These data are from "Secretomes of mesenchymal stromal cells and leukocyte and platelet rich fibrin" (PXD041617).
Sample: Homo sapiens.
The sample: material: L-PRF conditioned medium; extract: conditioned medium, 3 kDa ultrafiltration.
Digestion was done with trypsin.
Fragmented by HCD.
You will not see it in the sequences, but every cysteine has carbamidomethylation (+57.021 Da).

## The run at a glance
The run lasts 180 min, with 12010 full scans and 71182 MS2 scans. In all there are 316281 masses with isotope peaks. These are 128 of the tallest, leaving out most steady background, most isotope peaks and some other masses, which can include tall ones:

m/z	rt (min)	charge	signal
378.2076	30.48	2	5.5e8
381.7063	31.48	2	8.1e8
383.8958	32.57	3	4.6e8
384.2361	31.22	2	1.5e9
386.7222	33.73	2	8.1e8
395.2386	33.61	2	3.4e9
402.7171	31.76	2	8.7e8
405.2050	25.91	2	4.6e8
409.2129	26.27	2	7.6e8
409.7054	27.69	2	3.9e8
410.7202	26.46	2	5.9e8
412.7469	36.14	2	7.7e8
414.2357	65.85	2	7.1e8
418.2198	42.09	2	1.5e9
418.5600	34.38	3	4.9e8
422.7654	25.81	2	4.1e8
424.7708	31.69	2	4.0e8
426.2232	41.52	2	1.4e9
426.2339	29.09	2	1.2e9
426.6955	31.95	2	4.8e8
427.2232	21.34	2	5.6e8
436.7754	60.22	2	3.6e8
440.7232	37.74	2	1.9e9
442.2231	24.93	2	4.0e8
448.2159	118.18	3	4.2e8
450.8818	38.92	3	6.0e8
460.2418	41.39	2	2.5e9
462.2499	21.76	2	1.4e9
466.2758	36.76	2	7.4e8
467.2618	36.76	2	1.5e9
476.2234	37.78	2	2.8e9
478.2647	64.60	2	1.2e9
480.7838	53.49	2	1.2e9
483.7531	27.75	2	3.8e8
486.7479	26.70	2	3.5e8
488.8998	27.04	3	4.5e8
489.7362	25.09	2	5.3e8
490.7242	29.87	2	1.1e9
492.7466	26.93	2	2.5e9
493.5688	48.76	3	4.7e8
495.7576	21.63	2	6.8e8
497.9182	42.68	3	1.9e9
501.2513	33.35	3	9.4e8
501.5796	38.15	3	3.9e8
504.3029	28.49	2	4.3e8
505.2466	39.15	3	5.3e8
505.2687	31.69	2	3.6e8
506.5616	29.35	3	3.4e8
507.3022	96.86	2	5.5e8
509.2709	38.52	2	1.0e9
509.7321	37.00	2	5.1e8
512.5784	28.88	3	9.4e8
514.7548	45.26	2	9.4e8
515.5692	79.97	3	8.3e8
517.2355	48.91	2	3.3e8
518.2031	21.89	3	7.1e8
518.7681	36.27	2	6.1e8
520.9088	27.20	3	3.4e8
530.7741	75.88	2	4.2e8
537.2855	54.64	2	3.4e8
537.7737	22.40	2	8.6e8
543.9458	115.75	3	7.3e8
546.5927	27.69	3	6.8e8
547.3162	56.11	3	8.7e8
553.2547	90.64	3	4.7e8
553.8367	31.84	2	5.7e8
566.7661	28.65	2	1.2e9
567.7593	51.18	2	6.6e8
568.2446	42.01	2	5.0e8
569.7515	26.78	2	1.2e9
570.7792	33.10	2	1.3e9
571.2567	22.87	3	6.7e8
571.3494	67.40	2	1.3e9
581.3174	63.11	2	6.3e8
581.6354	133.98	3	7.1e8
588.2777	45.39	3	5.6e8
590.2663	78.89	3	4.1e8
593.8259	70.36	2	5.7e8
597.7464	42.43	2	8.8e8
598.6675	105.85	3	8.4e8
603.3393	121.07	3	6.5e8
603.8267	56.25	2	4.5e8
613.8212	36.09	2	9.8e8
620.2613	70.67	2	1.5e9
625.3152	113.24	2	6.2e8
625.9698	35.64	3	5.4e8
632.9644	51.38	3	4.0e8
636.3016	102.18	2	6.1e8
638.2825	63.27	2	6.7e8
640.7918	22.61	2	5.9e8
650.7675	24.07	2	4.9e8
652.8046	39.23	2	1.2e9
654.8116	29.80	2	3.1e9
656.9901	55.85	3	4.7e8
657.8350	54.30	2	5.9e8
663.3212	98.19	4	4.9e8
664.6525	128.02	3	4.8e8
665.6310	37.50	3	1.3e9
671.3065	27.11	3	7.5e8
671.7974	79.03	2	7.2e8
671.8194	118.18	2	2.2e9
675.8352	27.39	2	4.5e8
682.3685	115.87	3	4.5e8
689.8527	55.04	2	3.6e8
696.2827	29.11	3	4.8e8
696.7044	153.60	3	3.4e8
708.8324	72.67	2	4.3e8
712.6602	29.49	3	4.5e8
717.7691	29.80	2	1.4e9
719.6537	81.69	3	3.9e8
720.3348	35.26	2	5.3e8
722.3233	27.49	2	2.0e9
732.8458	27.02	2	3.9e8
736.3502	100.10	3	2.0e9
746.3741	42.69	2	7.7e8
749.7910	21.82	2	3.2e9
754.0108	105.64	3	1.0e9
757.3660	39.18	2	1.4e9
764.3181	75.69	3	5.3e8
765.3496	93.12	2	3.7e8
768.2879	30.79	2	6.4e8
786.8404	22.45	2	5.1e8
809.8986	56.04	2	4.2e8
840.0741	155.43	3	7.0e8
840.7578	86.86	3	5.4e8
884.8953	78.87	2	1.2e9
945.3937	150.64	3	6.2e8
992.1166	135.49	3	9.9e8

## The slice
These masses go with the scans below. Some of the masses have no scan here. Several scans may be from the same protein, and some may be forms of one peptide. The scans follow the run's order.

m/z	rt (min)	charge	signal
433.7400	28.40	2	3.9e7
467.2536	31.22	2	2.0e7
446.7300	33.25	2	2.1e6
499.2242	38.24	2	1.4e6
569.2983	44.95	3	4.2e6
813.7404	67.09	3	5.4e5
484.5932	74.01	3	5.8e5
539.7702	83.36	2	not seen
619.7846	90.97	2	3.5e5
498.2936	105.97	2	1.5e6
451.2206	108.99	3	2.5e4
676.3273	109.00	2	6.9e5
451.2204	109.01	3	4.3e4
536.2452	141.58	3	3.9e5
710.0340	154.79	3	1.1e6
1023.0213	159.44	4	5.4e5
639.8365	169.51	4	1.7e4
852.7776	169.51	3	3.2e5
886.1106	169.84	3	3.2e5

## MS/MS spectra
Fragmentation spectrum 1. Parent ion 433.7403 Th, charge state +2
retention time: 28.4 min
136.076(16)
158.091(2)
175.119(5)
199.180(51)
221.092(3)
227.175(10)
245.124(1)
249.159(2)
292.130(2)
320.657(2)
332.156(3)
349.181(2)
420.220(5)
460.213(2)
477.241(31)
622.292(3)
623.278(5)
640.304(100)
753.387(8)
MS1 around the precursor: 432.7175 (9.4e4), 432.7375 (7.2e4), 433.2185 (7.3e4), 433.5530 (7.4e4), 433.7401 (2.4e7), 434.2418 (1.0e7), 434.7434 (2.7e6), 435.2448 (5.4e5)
Fragment ions: 175.119 (y(1) +R), 349.181 (y(3) +SS), 420.220 (y(4) +A), 477.241 (y(5) +G), 640.304 (y(6) +Y), 320.657 (y(6)^2), 753.387 (y(7) +I), 227.175 (b(2) +LI), 158.091 (y(1)-NH3), 245.124 (y(2)-NH3), 332.156 (y(3)-NH3), 460.213 (y(5)-NH3), 622.292 (y(6)-H2O), 623.278 (y(6)-NH3), 199.180 (a(2)), 221.092 (int(YG)), 292.130 (int(YGA)), 136.076 (immonium Y)
Plausible peptides:
1) LIYGASSR - confident

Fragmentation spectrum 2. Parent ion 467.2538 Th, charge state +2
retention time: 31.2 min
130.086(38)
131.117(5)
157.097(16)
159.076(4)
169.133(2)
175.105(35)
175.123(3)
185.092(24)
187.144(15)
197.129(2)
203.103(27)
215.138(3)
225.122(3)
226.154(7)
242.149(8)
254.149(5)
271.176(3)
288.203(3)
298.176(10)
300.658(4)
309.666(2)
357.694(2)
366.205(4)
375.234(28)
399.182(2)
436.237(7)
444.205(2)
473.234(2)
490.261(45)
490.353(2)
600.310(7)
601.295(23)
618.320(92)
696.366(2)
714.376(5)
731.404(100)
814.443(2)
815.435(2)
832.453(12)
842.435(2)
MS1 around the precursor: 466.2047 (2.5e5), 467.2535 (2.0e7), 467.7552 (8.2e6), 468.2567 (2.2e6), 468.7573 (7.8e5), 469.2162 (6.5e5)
Fragment ions: 288.203 (y(2) +LR), 618.320 (y(5) +SEN), 309.666 (y(5)^2), 731.404 (y(6) +I), 366.205 (y(6)^2), 832.453 (y(7) +T), 203.103 (b(2) +TT), 271.176 (y(2)-NH3), 600.310 (y(5)-H2O), 601.295 (y(5)-NH3), 300.658 (y(5)-H2O^2), 714.376 (y(6)-NH3), 357.694 (y(6)-NH3^2), 814.443 (y(7)-H2O), 185.092 (b(2)-H2O), 298.176 (b(3)-H2O), 175.105 (a(2)), 187.144 (int(TI-CO)), 197.129 (int(TI-H2O)), 215.138 (int(TI))
Plausible peptides:
1) TTISENLR - doubtful

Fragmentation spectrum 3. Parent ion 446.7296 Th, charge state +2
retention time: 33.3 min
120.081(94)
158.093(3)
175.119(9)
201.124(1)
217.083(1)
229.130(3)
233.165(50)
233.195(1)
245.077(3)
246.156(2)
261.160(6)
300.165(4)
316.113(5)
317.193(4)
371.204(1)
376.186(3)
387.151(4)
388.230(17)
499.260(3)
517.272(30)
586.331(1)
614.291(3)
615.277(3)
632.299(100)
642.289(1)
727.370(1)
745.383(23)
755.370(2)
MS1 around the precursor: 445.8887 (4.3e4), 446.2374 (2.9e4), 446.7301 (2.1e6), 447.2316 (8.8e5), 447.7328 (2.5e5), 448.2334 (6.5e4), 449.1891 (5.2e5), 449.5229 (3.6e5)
Fragment ions: 175.119 (y(1) +R), 246.156 (y(2) +A), 317.193 (y(3) +A), 388.230 (y(4) +A), 517.272 (y(5) +E), 632.299 (y(6) +D), 745.383 (y(7) +L), 261.160 (b(2) +FL), 376.186 (b(3) +D), 158.093 (y(1)-NH3), 229.130 (y(2)-NH3), 300.165 (y(3)-NH3), 371.204 (y(4)-NH3), 499.260 (y(5)-H2O), 614.291 (y(6)-H2O), 615.277 (y(6)-NH3), 727.370 (y(7)-H2O), 233.165 (a(2)), 217.083 (int(DE-CO)), 245.077 (int(DE)), 316.113 (int(DEA)), 387.151 (int(DEAA)), 120.081 (immonium F)
Plausible peptides:
1) FLDEAAAR - confident

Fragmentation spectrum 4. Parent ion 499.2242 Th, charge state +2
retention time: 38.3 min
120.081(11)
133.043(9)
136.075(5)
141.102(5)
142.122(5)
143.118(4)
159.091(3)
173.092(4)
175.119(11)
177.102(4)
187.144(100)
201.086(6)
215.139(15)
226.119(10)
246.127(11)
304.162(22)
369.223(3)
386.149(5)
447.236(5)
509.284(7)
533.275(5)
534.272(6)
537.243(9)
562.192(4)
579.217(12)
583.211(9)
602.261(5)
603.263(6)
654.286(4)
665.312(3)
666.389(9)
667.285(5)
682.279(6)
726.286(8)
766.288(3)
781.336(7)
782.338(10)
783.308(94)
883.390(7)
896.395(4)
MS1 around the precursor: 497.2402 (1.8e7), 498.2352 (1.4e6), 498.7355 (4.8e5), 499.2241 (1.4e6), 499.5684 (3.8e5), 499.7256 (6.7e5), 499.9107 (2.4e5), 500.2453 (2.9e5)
Fragment ions: 175.119 (y(1) +R), 304.162 (y(2) +E), 579.217 (y(4) +CD), 726.286 (y(5) +F), 783.308 (y(6) +G), 896.395 (y(7) +L), 215.139 (b(2) +TL), 562.192 (y(4)-NH3), 766.288 (y(6)-NH3), 187.144 (a(2)), 120.081 (immonium F), 133.043 (immonium C(cam))
Plausible peptides:
1) TLGFCDER - confident

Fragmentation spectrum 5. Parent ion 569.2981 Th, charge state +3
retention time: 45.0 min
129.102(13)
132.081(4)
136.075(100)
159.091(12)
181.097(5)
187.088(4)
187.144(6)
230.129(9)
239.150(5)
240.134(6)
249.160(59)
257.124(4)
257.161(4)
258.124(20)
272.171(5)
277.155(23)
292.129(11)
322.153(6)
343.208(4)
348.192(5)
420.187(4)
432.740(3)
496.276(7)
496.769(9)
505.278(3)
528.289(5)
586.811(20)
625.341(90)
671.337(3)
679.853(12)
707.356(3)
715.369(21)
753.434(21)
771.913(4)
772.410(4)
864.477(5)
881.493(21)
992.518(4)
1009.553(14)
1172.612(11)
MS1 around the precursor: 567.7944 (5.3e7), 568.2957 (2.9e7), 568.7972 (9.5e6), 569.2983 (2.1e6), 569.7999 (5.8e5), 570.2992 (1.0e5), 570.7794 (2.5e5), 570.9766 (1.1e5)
Fragment ions: 272.171 (y(2) +PR), 343.208 (y(3) +A), 528.289 (y(5) +GQ), 625.341 (y(6) +P), 753.434 (y(7) +K), 881.493 (y(8) +Q), 1009.553 (y(9) +Q), 505.278 (y(9)^2), 1172.612 (y(10) +Y), 586.811 (y(10)^2), 679.853 (y(11)^2 +W), 715.369 (y(12)^2 +A), 771.913 (y(13)^2 +L), 277.155 (b(2) +YL), 348.192 (b(3) +A), 864.477 (y(8)-NH3), 432.740 (y(8)-NH3^2), 992.518 (y(9)-NH3), 496.769 (y(9)-NH3^2), 671.337 (y(11)-NH3^2), 249.160 (a(2)), 230.129 (int(AW-CO)), 257.124 (int(QQ)), 257.161 (int(QK)), 258.124 (int(AW)), 292.129 (int(YQ)), 420.187 (int(YQQ)), 136.075 (immonium Y), 159.091 (immonium W), 772.410 (y(13)^2 isotope)
Plausible peptides:
1) YLAWYQQKPGQAPR - confident

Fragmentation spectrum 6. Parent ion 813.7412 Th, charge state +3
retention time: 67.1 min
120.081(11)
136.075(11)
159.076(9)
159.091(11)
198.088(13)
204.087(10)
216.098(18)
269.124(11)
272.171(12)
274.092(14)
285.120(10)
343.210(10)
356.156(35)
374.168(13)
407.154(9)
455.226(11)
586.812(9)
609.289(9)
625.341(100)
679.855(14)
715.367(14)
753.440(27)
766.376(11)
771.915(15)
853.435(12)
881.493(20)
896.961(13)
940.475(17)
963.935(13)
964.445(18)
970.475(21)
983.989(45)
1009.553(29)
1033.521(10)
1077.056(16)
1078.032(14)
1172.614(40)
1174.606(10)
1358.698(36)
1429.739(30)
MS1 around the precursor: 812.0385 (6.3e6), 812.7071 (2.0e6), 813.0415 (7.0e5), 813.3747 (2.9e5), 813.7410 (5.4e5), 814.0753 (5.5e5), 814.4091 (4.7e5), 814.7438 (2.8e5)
Relative to scan 5, the neutral mass is about 733.33 Da heavier. The peaks in common include scan 5's y(7), y(8), y(9), y(10), y(10)^2, y(11)^2, y(12)^2 and y(13)^2.
Fragment ions: 272.171 (y(2) +PR), 343.210 (y(3) +A), 625.341 (y(6) +PGQ), 753.440 (y(7) +K), 881.493 (y(8) +Q), 1009.553 (y(9) +Q), 1172.614 (y(10) +Y), 586.812 (y(10)^2), 1358.698 (y(11) +W), 679.855 (y(11)^2), 1429.739 (y(12) +A), 715.367 (y(12)^2), 771.915 (y(13)^2 +L), 853.435 (y(14)^2 +Y), 896.961 (y(15)^2 +S), 940.475 (y(16)^2 +S), 983.989 (y(17)^2 +S), 1033.521 (y(18)^2 +V), 1077.056 (y(19)^2 +S), 159.076 (b(2) +AS), 374.168 (b(4) +QS), 269.124 (b(3)-H2O), 356.156 (b(4)-H2O), 455.226 (b(5)-H2O), 198.088 (int(SQ-H2O)), 216.098 (int(SQ)), 136.075 (immonium Y), 159.091 (immonium W)
Plausible peptides:
1) ASQSVSSSYLAWYQQKPGQAPR - confident

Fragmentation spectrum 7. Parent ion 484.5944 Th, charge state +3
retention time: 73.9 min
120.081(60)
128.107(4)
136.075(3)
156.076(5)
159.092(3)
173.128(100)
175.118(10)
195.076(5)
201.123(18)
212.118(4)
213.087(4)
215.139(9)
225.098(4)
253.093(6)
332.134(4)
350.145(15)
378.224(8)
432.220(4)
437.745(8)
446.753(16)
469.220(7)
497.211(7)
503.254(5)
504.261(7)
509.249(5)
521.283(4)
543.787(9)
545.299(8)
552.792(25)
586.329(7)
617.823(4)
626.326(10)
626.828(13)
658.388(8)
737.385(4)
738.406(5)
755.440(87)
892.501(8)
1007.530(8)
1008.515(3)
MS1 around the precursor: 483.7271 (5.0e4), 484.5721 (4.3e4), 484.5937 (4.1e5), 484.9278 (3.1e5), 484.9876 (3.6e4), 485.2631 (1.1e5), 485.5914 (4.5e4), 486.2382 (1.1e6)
Fragment ions: 175.118 (y(1) +R), 432.220 (y(3) +QE), 545.299 (y(4) +L), 658.388 (y(5) +L), 755.440 (y(6) +P), 378.224 (y(6)^2), 892.501 (y(7) +H), 446.753 (y(7)^2), 1007.530 (y(8) +D), 504.261 (y(8)^2), 552.792 (y(9)^2 +P), 626.326 (y(10)^2 +F), 201.123 (b(2) +SL), 738.406 (y(6)-NH3), 437.745 (y(7)-H2O^2), 543.787 (y(9)-H2O^2), 173.128 (a(2)), 213.087 (int(PD)), 225.098 (int(DH-CO)), 253.093 (int(DH)), 350.145 (int(PDH)), 497.211 (int(FPDH)), 120.081 (immonium F), 626.828 (y(10)^2 isotope)
Plausible peptides:
1) SLFPDHPLLQER - confident

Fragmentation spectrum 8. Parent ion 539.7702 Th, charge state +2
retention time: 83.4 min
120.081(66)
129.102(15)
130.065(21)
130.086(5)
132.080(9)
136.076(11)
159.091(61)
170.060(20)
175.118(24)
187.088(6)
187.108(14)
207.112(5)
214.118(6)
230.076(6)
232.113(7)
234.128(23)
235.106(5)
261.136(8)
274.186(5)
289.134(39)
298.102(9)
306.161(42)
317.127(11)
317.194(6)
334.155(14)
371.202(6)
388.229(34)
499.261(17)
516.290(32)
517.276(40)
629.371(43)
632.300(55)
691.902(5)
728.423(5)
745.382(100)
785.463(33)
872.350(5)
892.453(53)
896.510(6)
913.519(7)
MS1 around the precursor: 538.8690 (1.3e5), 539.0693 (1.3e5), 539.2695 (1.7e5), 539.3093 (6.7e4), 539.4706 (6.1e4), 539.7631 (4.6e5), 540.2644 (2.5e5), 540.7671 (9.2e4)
Against scan 3, the neutral mass is about 186.08 Da heavier. Shared peaks include that scan's y(1), y(3), y(4), y(5), y(6) and y(7).
Fragment ions: 175.118 (y(1) +R), 317.194 (y(3) +AA), 388.229 (y(4) +A), 517.276 (y(5) +E), 632.300 (y(6) +D), 745.382 (y(7) +L), 892.453 (y(8) +F), 334.155 (b(2) +WF), 371.202 (y(4)-NH3), 499.261 (y(5)-H2O), 306.161 (a(2)), 214.118 (int(AAA)), 120.081 (immonium F), 159.091 (immonium W)
Plausible peptides:
1) WFLDEAAAR - confident

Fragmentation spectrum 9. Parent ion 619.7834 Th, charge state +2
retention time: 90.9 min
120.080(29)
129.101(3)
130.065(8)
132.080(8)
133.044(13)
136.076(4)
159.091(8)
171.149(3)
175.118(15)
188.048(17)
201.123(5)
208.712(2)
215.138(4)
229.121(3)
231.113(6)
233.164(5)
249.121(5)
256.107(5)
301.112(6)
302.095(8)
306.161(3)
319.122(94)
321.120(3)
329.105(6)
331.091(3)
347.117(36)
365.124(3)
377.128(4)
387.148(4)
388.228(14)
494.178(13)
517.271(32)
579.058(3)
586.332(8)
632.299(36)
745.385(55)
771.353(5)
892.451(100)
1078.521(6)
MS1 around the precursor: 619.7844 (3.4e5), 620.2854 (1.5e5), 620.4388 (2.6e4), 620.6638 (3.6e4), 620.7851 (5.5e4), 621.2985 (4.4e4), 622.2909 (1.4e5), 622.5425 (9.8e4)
Relative to scan 8, this peptide measures about 160.03 Da heavier. Shared peaks include that scan's y(1), y(4), y(5), y(6), y(7) and y(8). Moved by the same mass: that scan's b(2) to 494.178 (b(3) here).
Fragment ions: 175.118 (y(1) +R), 388.228 (y(4) +AAA), 517.271 (y(5) +E), 632.299 (y(6) +D), 745.385 (y(7) +L), 892.451 (y(8) +F), 1078.521 (y(9) +W), 347.117 (b(2) +CW), 494.178 (b(3) +F), 329.105 (b(2)-H2O), 133.044 (a(1)), 319.122 (a(2)), 387.148 (int(DEAA)), 120.080 (immonium F), 159.091 (immonium W)
Plausible peptides:
1) CWFLDEAAAR - confident

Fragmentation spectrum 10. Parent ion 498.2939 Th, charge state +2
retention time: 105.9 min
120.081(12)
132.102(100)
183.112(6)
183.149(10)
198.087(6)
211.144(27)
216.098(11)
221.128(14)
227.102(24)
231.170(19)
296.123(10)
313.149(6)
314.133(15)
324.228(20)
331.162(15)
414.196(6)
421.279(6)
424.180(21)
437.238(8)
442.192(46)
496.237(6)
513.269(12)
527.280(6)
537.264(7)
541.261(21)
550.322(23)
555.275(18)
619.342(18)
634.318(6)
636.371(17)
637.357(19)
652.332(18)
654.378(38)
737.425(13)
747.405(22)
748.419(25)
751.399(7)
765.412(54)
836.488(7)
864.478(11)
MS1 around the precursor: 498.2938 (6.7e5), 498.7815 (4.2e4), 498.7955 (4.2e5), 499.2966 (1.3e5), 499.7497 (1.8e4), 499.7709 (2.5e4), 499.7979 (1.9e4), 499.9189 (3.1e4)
Fragment ions: 132.102 (y(1) +I), 231.170 (y(2) +V), 211.144 (b(2) +LP), 324.228 (b(3) +I), 421.279 (b(4) +P), 550.322 (b(5) +E), 637.357 (b(6) +S), 765.412 (b(7) +Q), 864.478 (b(8) +V), 619.342 (b(6)-H2O), 747.405 (b(7)-H2O), 183.149 (a(2)), 836.488 (a(8)), 198.087 (int(SQ-H2O)), 216.098 (int(SQ)), 227.102 (int(PE)), 296.123 (int(PES-H2O)), 314.133 (int(PES)), 437.238 (int(PIPE)), 442.192 (int(PESQ)), 541.261 (int(PESQV)), 652.332 (int(PIPESQ))
Plausible peptides:
1) LPIPESQVI - confident

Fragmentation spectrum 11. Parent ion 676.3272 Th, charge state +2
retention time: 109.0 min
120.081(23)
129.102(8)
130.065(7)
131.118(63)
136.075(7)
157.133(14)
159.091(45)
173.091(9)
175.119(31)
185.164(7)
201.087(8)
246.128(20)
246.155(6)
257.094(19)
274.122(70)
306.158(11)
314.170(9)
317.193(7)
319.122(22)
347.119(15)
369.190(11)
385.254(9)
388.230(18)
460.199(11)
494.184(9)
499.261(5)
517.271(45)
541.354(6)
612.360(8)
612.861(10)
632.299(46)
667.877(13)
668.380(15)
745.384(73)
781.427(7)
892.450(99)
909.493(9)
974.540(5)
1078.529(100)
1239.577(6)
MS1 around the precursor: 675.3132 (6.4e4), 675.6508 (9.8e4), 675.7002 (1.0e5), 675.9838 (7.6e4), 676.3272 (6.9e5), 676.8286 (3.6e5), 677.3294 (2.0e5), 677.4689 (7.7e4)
Against scan 9, this peptide measures about 113.09 Da heavier. Shared peaks include that scan's y(1), y(4), y(5), y(6), y(7), y(8) and y(9). Shifted by that mass: scan 9's b(2) to 460.199 (b(3) here).
Fragment ions: 175.119 (y(1) +R), 246.155 (y(2) +A), 317.193 (y(3) +A), 388.230 (y(4) +A), 517.271 (y(5) +E), 632.299 (y(6) +D), 745.384 (y(7) +L), 892.450 (y(8) +F), 1078.529 (y(9) +W), 274.122 (b(2) +LC), 460.199 (b(3) +W), 499.261 (y(5)-H2O), 246.128 (a(2)), 173.091 (int(EA-CO)), 201.087 (int(EA)), 319.122 (int(CW-CO)), 347.119 (int(CW)), 494.184 (int(CWF)), 120.081 (immonium F), 159.091 (immonium W)
Plausible peptides:
1) LCWFLDEAAAR - confident

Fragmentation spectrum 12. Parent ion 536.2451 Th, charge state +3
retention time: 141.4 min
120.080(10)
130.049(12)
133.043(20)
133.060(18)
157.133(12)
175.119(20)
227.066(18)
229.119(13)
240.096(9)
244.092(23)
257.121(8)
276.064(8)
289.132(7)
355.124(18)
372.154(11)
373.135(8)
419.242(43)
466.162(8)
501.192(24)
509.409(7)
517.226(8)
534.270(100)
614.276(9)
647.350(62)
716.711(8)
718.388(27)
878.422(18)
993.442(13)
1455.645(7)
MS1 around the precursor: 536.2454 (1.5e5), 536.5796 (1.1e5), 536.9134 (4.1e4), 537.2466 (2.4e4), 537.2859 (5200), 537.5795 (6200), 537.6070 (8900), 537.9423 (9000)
Fragment ions: 175.119 (y(1) +R), 419.242 (y(3) +LM), 534.270 (y(4) +D), 647.350 (y(5) +L), 718.388 (y(6) +A), 878.422 (y(7) +C), 993.442 (y(8) +D), 130.049 (b(1) +[Acetyl]-S), 373.135 (b(3) +DQ), 501.192 (b(4) +Q), 614.276 (b(5) +L), 289.132 (y(2)-NH3), 227.066 (b(2)-H2O), 355.124 (b(3)-H2O), 229.119 (int(LD)), 244.092 (int(DQ)), 257.121 (int(QQ)), 276.064 (int(DC)), 133.043 (immonium C(cam))
Plausible peptides:
1) [Acetyl]-SDQQLDCALDLMR - confident

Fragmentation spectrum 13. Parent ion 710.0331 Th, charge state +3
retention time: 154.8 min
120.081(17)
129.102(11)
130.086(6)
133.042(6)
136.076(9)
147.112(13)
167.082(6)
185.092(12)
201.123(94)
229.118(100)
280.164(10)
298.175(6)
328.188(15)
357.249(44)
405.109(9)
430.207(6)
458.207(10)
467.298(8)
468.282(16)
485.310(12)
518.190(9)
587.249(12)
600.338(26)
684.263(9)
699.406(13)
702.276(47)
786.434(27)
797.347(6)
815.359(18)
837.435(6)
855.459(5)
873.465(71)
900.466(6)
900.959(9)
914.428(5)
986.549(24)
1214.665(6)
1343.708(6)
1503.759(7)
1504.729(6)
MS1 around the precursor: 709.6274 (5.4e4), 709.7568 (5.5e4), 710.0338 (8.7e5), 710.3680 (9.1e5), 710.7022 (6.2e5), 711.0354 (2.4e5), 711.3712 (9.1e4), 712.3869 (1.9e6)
Fragment ions: 147.112 (y(1) +K), 357.249 (y(3) +PL), 485.310 (y(4) +Q), 600.338 (y(5) +D), 699.406 (y(6) +V), 786.434 (y(7) +S), 873.465 (y(8) +S), 986.549 (y(9) +L), 1214.665 (y(11) +DL), 1343.708 (y(12) +E), 1503.759 (y(13) +C), 900.959 (y(16)^2 +PSL), 229.118 (b(2) +DL), 328.188 (b(3) +V), 914.428 (b(8)), 129.102 (y(1)-H2O), 130.086 (y(1)-NH3), 467.298 (y(4)-H2O), 468.282 (y(4)-NH3), 855.459 (y(8)-H2O), 201.123 (a(2)), 167.082 (int(PS-H2O)), 185.092 (int(PS)), 280.164 (int(PSL-H2O)), 298.175 (int(PSL)), 405.109 (int(CED)), 458.207 (int(PSLC)), 518.190 (int(LCED)), 587.249 (int(PSLCE)), 702.276 (int(PSLCED)), 133.042 (immonium C(cam))
Plausible peptides:
1) DLVPSLCEDLLSSVDQPLK - confident

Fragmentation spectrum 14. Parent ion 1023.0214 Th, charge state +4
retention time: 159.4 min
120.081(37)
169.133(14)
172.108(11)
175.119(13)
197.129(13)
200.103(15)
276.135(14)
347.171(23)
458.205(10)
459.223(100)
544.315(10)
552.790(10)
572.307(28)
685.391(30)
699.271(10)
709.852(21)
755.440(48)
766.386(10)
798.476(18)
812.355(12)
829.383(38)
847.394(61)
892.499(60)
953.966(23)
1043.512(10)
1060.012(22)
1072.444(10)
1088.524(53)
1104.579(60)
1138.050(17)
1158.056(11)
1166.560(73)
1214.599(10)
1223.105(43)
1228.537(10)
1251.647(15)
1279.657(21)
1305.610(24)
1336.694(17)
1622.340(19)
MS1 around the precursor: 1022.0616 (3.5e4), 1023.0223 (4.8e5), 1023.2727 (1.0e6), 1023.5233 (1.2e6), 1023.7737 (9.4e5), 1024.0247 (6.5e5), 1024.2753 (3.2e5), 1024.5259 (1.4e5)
Against scan 7, the neutral mass is about 2637.30 Da heavier. Shared peaks include that scan's y(1), y(6), y(7) and y(9)^2.
Fragment ions: 175.119 (y(1) +R), 755.440 (y(6)), 892.499 (y(7) +H), 1104.579 (y(9) +PD), 552.790 (y(9)^2), 1251.647 (y(10) +F), 953.966 (y(16)^2), 1060.012 (y(18)^2 +PD), 1088.524 (y(19)^2 +G), 1138.050 (y(20)^2 +V), 1166.560 (y(21)^2 +G), 1223.105 (y(22)^2 +L), 200.103 (b(2) +QA), 347.171 (b(3) +F), 847.394 (b(8)), 1043.512 (b(10) +PV), 1305.610 (b(12) +FD), 1158.056 (y(21)-NH3^2), 1214.599 (y(22)-NH3^2), 458.205 (b(4)-NH3), 829.383 (b(8)-H2O), 172.108 (a(2)), 169.133 (int(PV-CO)), 197.129 (int(PV)), 276.135 (int(FQ)), 459.223 (int(PVFD)), 572.307 (int(PVFDL)), 685.391 (int(PVFDLL)), 120.081 (immonium F)
Plausible peptides:
1) QAFQGDSIPVFDLLILGVGPDGHTCSLFPDHPLLQER - fairly confident

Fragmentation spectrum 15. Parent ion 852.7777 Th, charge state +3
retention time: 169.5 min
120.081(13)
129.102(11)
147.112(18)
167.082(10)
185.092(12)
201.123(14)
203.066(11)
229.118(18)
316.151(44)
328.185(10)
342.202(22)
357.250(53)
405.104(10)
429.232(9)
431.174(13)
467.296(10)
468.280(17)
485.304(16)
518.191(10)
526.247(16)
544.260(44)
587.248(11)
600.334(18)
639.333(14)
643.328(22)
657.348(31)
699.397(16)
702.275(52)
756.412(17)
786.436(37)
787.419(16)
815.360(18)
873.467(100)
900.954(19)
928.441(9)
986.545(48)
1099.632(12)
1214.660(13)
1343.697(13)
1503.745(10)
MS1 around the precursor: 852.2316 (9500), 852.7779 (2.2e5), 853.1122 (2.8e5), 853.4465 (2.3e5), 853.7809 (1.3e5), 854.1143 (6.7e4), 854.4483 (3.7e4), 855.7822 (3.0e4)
Against scan 13, the neutral mass is about 428.23 Da heavier. Recurring here: that scan's y(6), y(7), y(8), y(9), y(11), y(12), y(13) and y(16)^2. Shifted by that mass: scan 13's b(2) to 657.348 (b(6) here), b(3) to 756.412 (b(7) here).
Fragment ions: 147.112 (y(1) +K), 357.250 (y(3) +PL), 485.304 (y(4) +Q), 600.334 (y(5) +D), 699.397 (y(6) +V), 786.436 (y(7) +S), 873.467 (y(8) +S), 986.545 (y(9) +L), 1099.632 (y(10) +L), 1214.660 (y(11) +D), 1343.697 (y(12) +E), 1503.745 (y(13) +C), 900.954 (y(16)^2 +PSL), 203.066 (b(2) +SD), 316.151 (b(3) +L), 429.232 (b(4) +I), 544.260 (b(5) +D), 657.348 (b(6) +L), 756.412 (b(7) +V), 129.102 (y(1)-H2O), 467.296 (y(4)-H2O), 468.280 (y(4)-NH3), 526.247 (b(5)-H2O), 639.333 (b(6)-H2O), 167.082 (int(PS-H2O)), 185.092 (int(PS)), 201.123 (int(SL)), 229.118 (int(DL)), 328.185 (int(DLV)), 342.202 (int(DLI)), 405.104 (int(CED)), 518.191 (int(LCED)), 587.248 (int(PSLCE)), 702.275 (int(PSLCED))
Plausible peptides:
1) SDLIDLVPSLCEDLLSSVDQPLK - confident

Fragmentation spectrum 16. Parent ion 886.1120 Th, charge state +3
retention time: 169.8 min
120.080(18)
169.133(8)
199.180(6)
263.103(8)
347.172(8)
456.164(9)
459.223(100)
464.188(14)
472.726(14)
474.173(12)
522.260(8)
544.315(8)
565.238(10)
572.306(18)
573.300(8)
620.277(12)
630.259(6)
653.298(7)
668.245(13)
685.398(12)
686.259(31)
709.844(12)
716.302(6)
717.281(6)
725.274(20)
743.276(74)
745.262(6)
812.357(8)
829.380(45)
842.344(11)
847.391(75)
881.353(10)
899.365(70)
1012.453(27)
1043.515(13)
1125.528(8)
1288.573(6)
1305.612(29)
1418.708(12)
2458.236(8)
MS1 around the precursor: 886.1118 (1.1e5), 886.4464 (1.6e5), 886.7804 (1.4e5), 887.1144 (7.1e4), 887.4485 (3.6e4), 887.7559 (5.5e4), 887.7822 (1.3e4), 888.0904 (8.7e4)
Compared with scan 14, this peptide measures about 1432.74 Da lighter. Recurring here: that scan's b(3), b(8), b(10) and b(12).
Fragment ions: 474.173 (y(4)), 686.259 (y(6) +PD), 743.276 (y(7) +G), 842.344 (y(8) +V), 899.365 (y(9) +G), 1012.453 (y(10) +L), 1125.528 (y(11) +I), 347.172 (b(3) +QAF), 847.391 (b(8)), 1043.515 (b(10) +PV), 1305.612 (b(12) +FD), 1418.708 (b(13) +L), 456.164 (y(4)-H2O), 668.245 (y(6)-H2O), 725.274 (y(7)-H2O), 881.353 (y(9)-H2O), 630.259 (b(6)-NH3), 716.302 (b(7)-H2O), 717.281 (b(7)-NH3), 829.380 (b(8)-H2O), 1288.573 (b(12)-NH3), 263.103 (int(FD)), 459.223 (int(PVFD)), 572.306 (int(PVFDL)), 120.080 (immonium F)
Plausible peptides:
1) QAFQGDSIPVFDLLILGVGPDGHTC - confident

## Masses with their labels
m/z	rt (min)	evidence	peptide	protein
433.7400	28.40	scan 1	LIYGASSR	IGKV3-20
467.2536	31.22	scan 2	TTISENLR (only a guess)	-
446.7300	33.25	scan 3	FLDEAAAR	PGLS
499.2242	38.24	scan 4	TLGFCDER	PGLS
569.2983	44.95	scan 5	YLAWYQQKPGQAPR	IGKV3-20 (or a close relative)
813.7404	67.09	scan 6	ASQSVSSSYLAWYQQKPGQAPR	IGKV3-20
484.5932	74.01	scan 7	SLFPDHPLLQER	PGLS
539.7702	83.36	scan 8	WFLDEAAAR	PGLS
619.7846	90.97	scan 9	CWFLDEAAAR	PGLS
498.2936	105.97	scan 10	LPIPESQVI	PGLS
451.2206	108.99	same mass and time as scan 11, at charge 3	LCWFLDEAAAR	PGLS
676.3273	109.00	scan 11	LCWFLDEAAAR	PGLS
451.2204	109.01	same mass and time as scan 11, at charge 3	LCWFLDEAAAR	PGLS
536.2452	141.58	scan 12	[Acetyl]-SDQQLDCALDLMR	CAPZB
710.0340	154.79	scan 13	DLVPSLCEDLLSSVDQPLK	CAPZB
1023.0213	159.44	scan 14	QAFQGDSIPVFDLLILGVGPDGHTCSLFPDHPLLQER	PGLS
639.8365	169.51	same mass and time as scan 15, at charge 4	SDLIDLVPSLCEDLLSSVDQPLK	CAPZB
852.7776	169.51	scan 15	SDLIDLVPSLCEDLLSSVDQPLK	CAPZB
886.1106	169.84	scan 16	QAFQGDSIPVFDLLILGVGPDGHTC	PGLS

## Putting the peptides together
- Scans 1, 5 and 6: 3 peptides of Immunoglobulin kappa variable 3-20 (IGKV3-20, P01619). These scans cover residues 45-66 and 68-75 of its 116 residues. 1 of the peptides could also come from a close relative.
- Scans 3, 4, 7, 8, 9, 10, 11, 14 and 16: 9 peptides of 6-phosphogluconolactonase (PGLS, O95336). These scans cover residues 74-81, 103-111, 132-168 and 236-246 of its 258 residues.
- Scans 12, 13 and 15: 3 peptides of F-actin-capping protein subunit beta (CAPZB, P47756). These scans cover residues 2-14 and 26-48 of its 272 residues.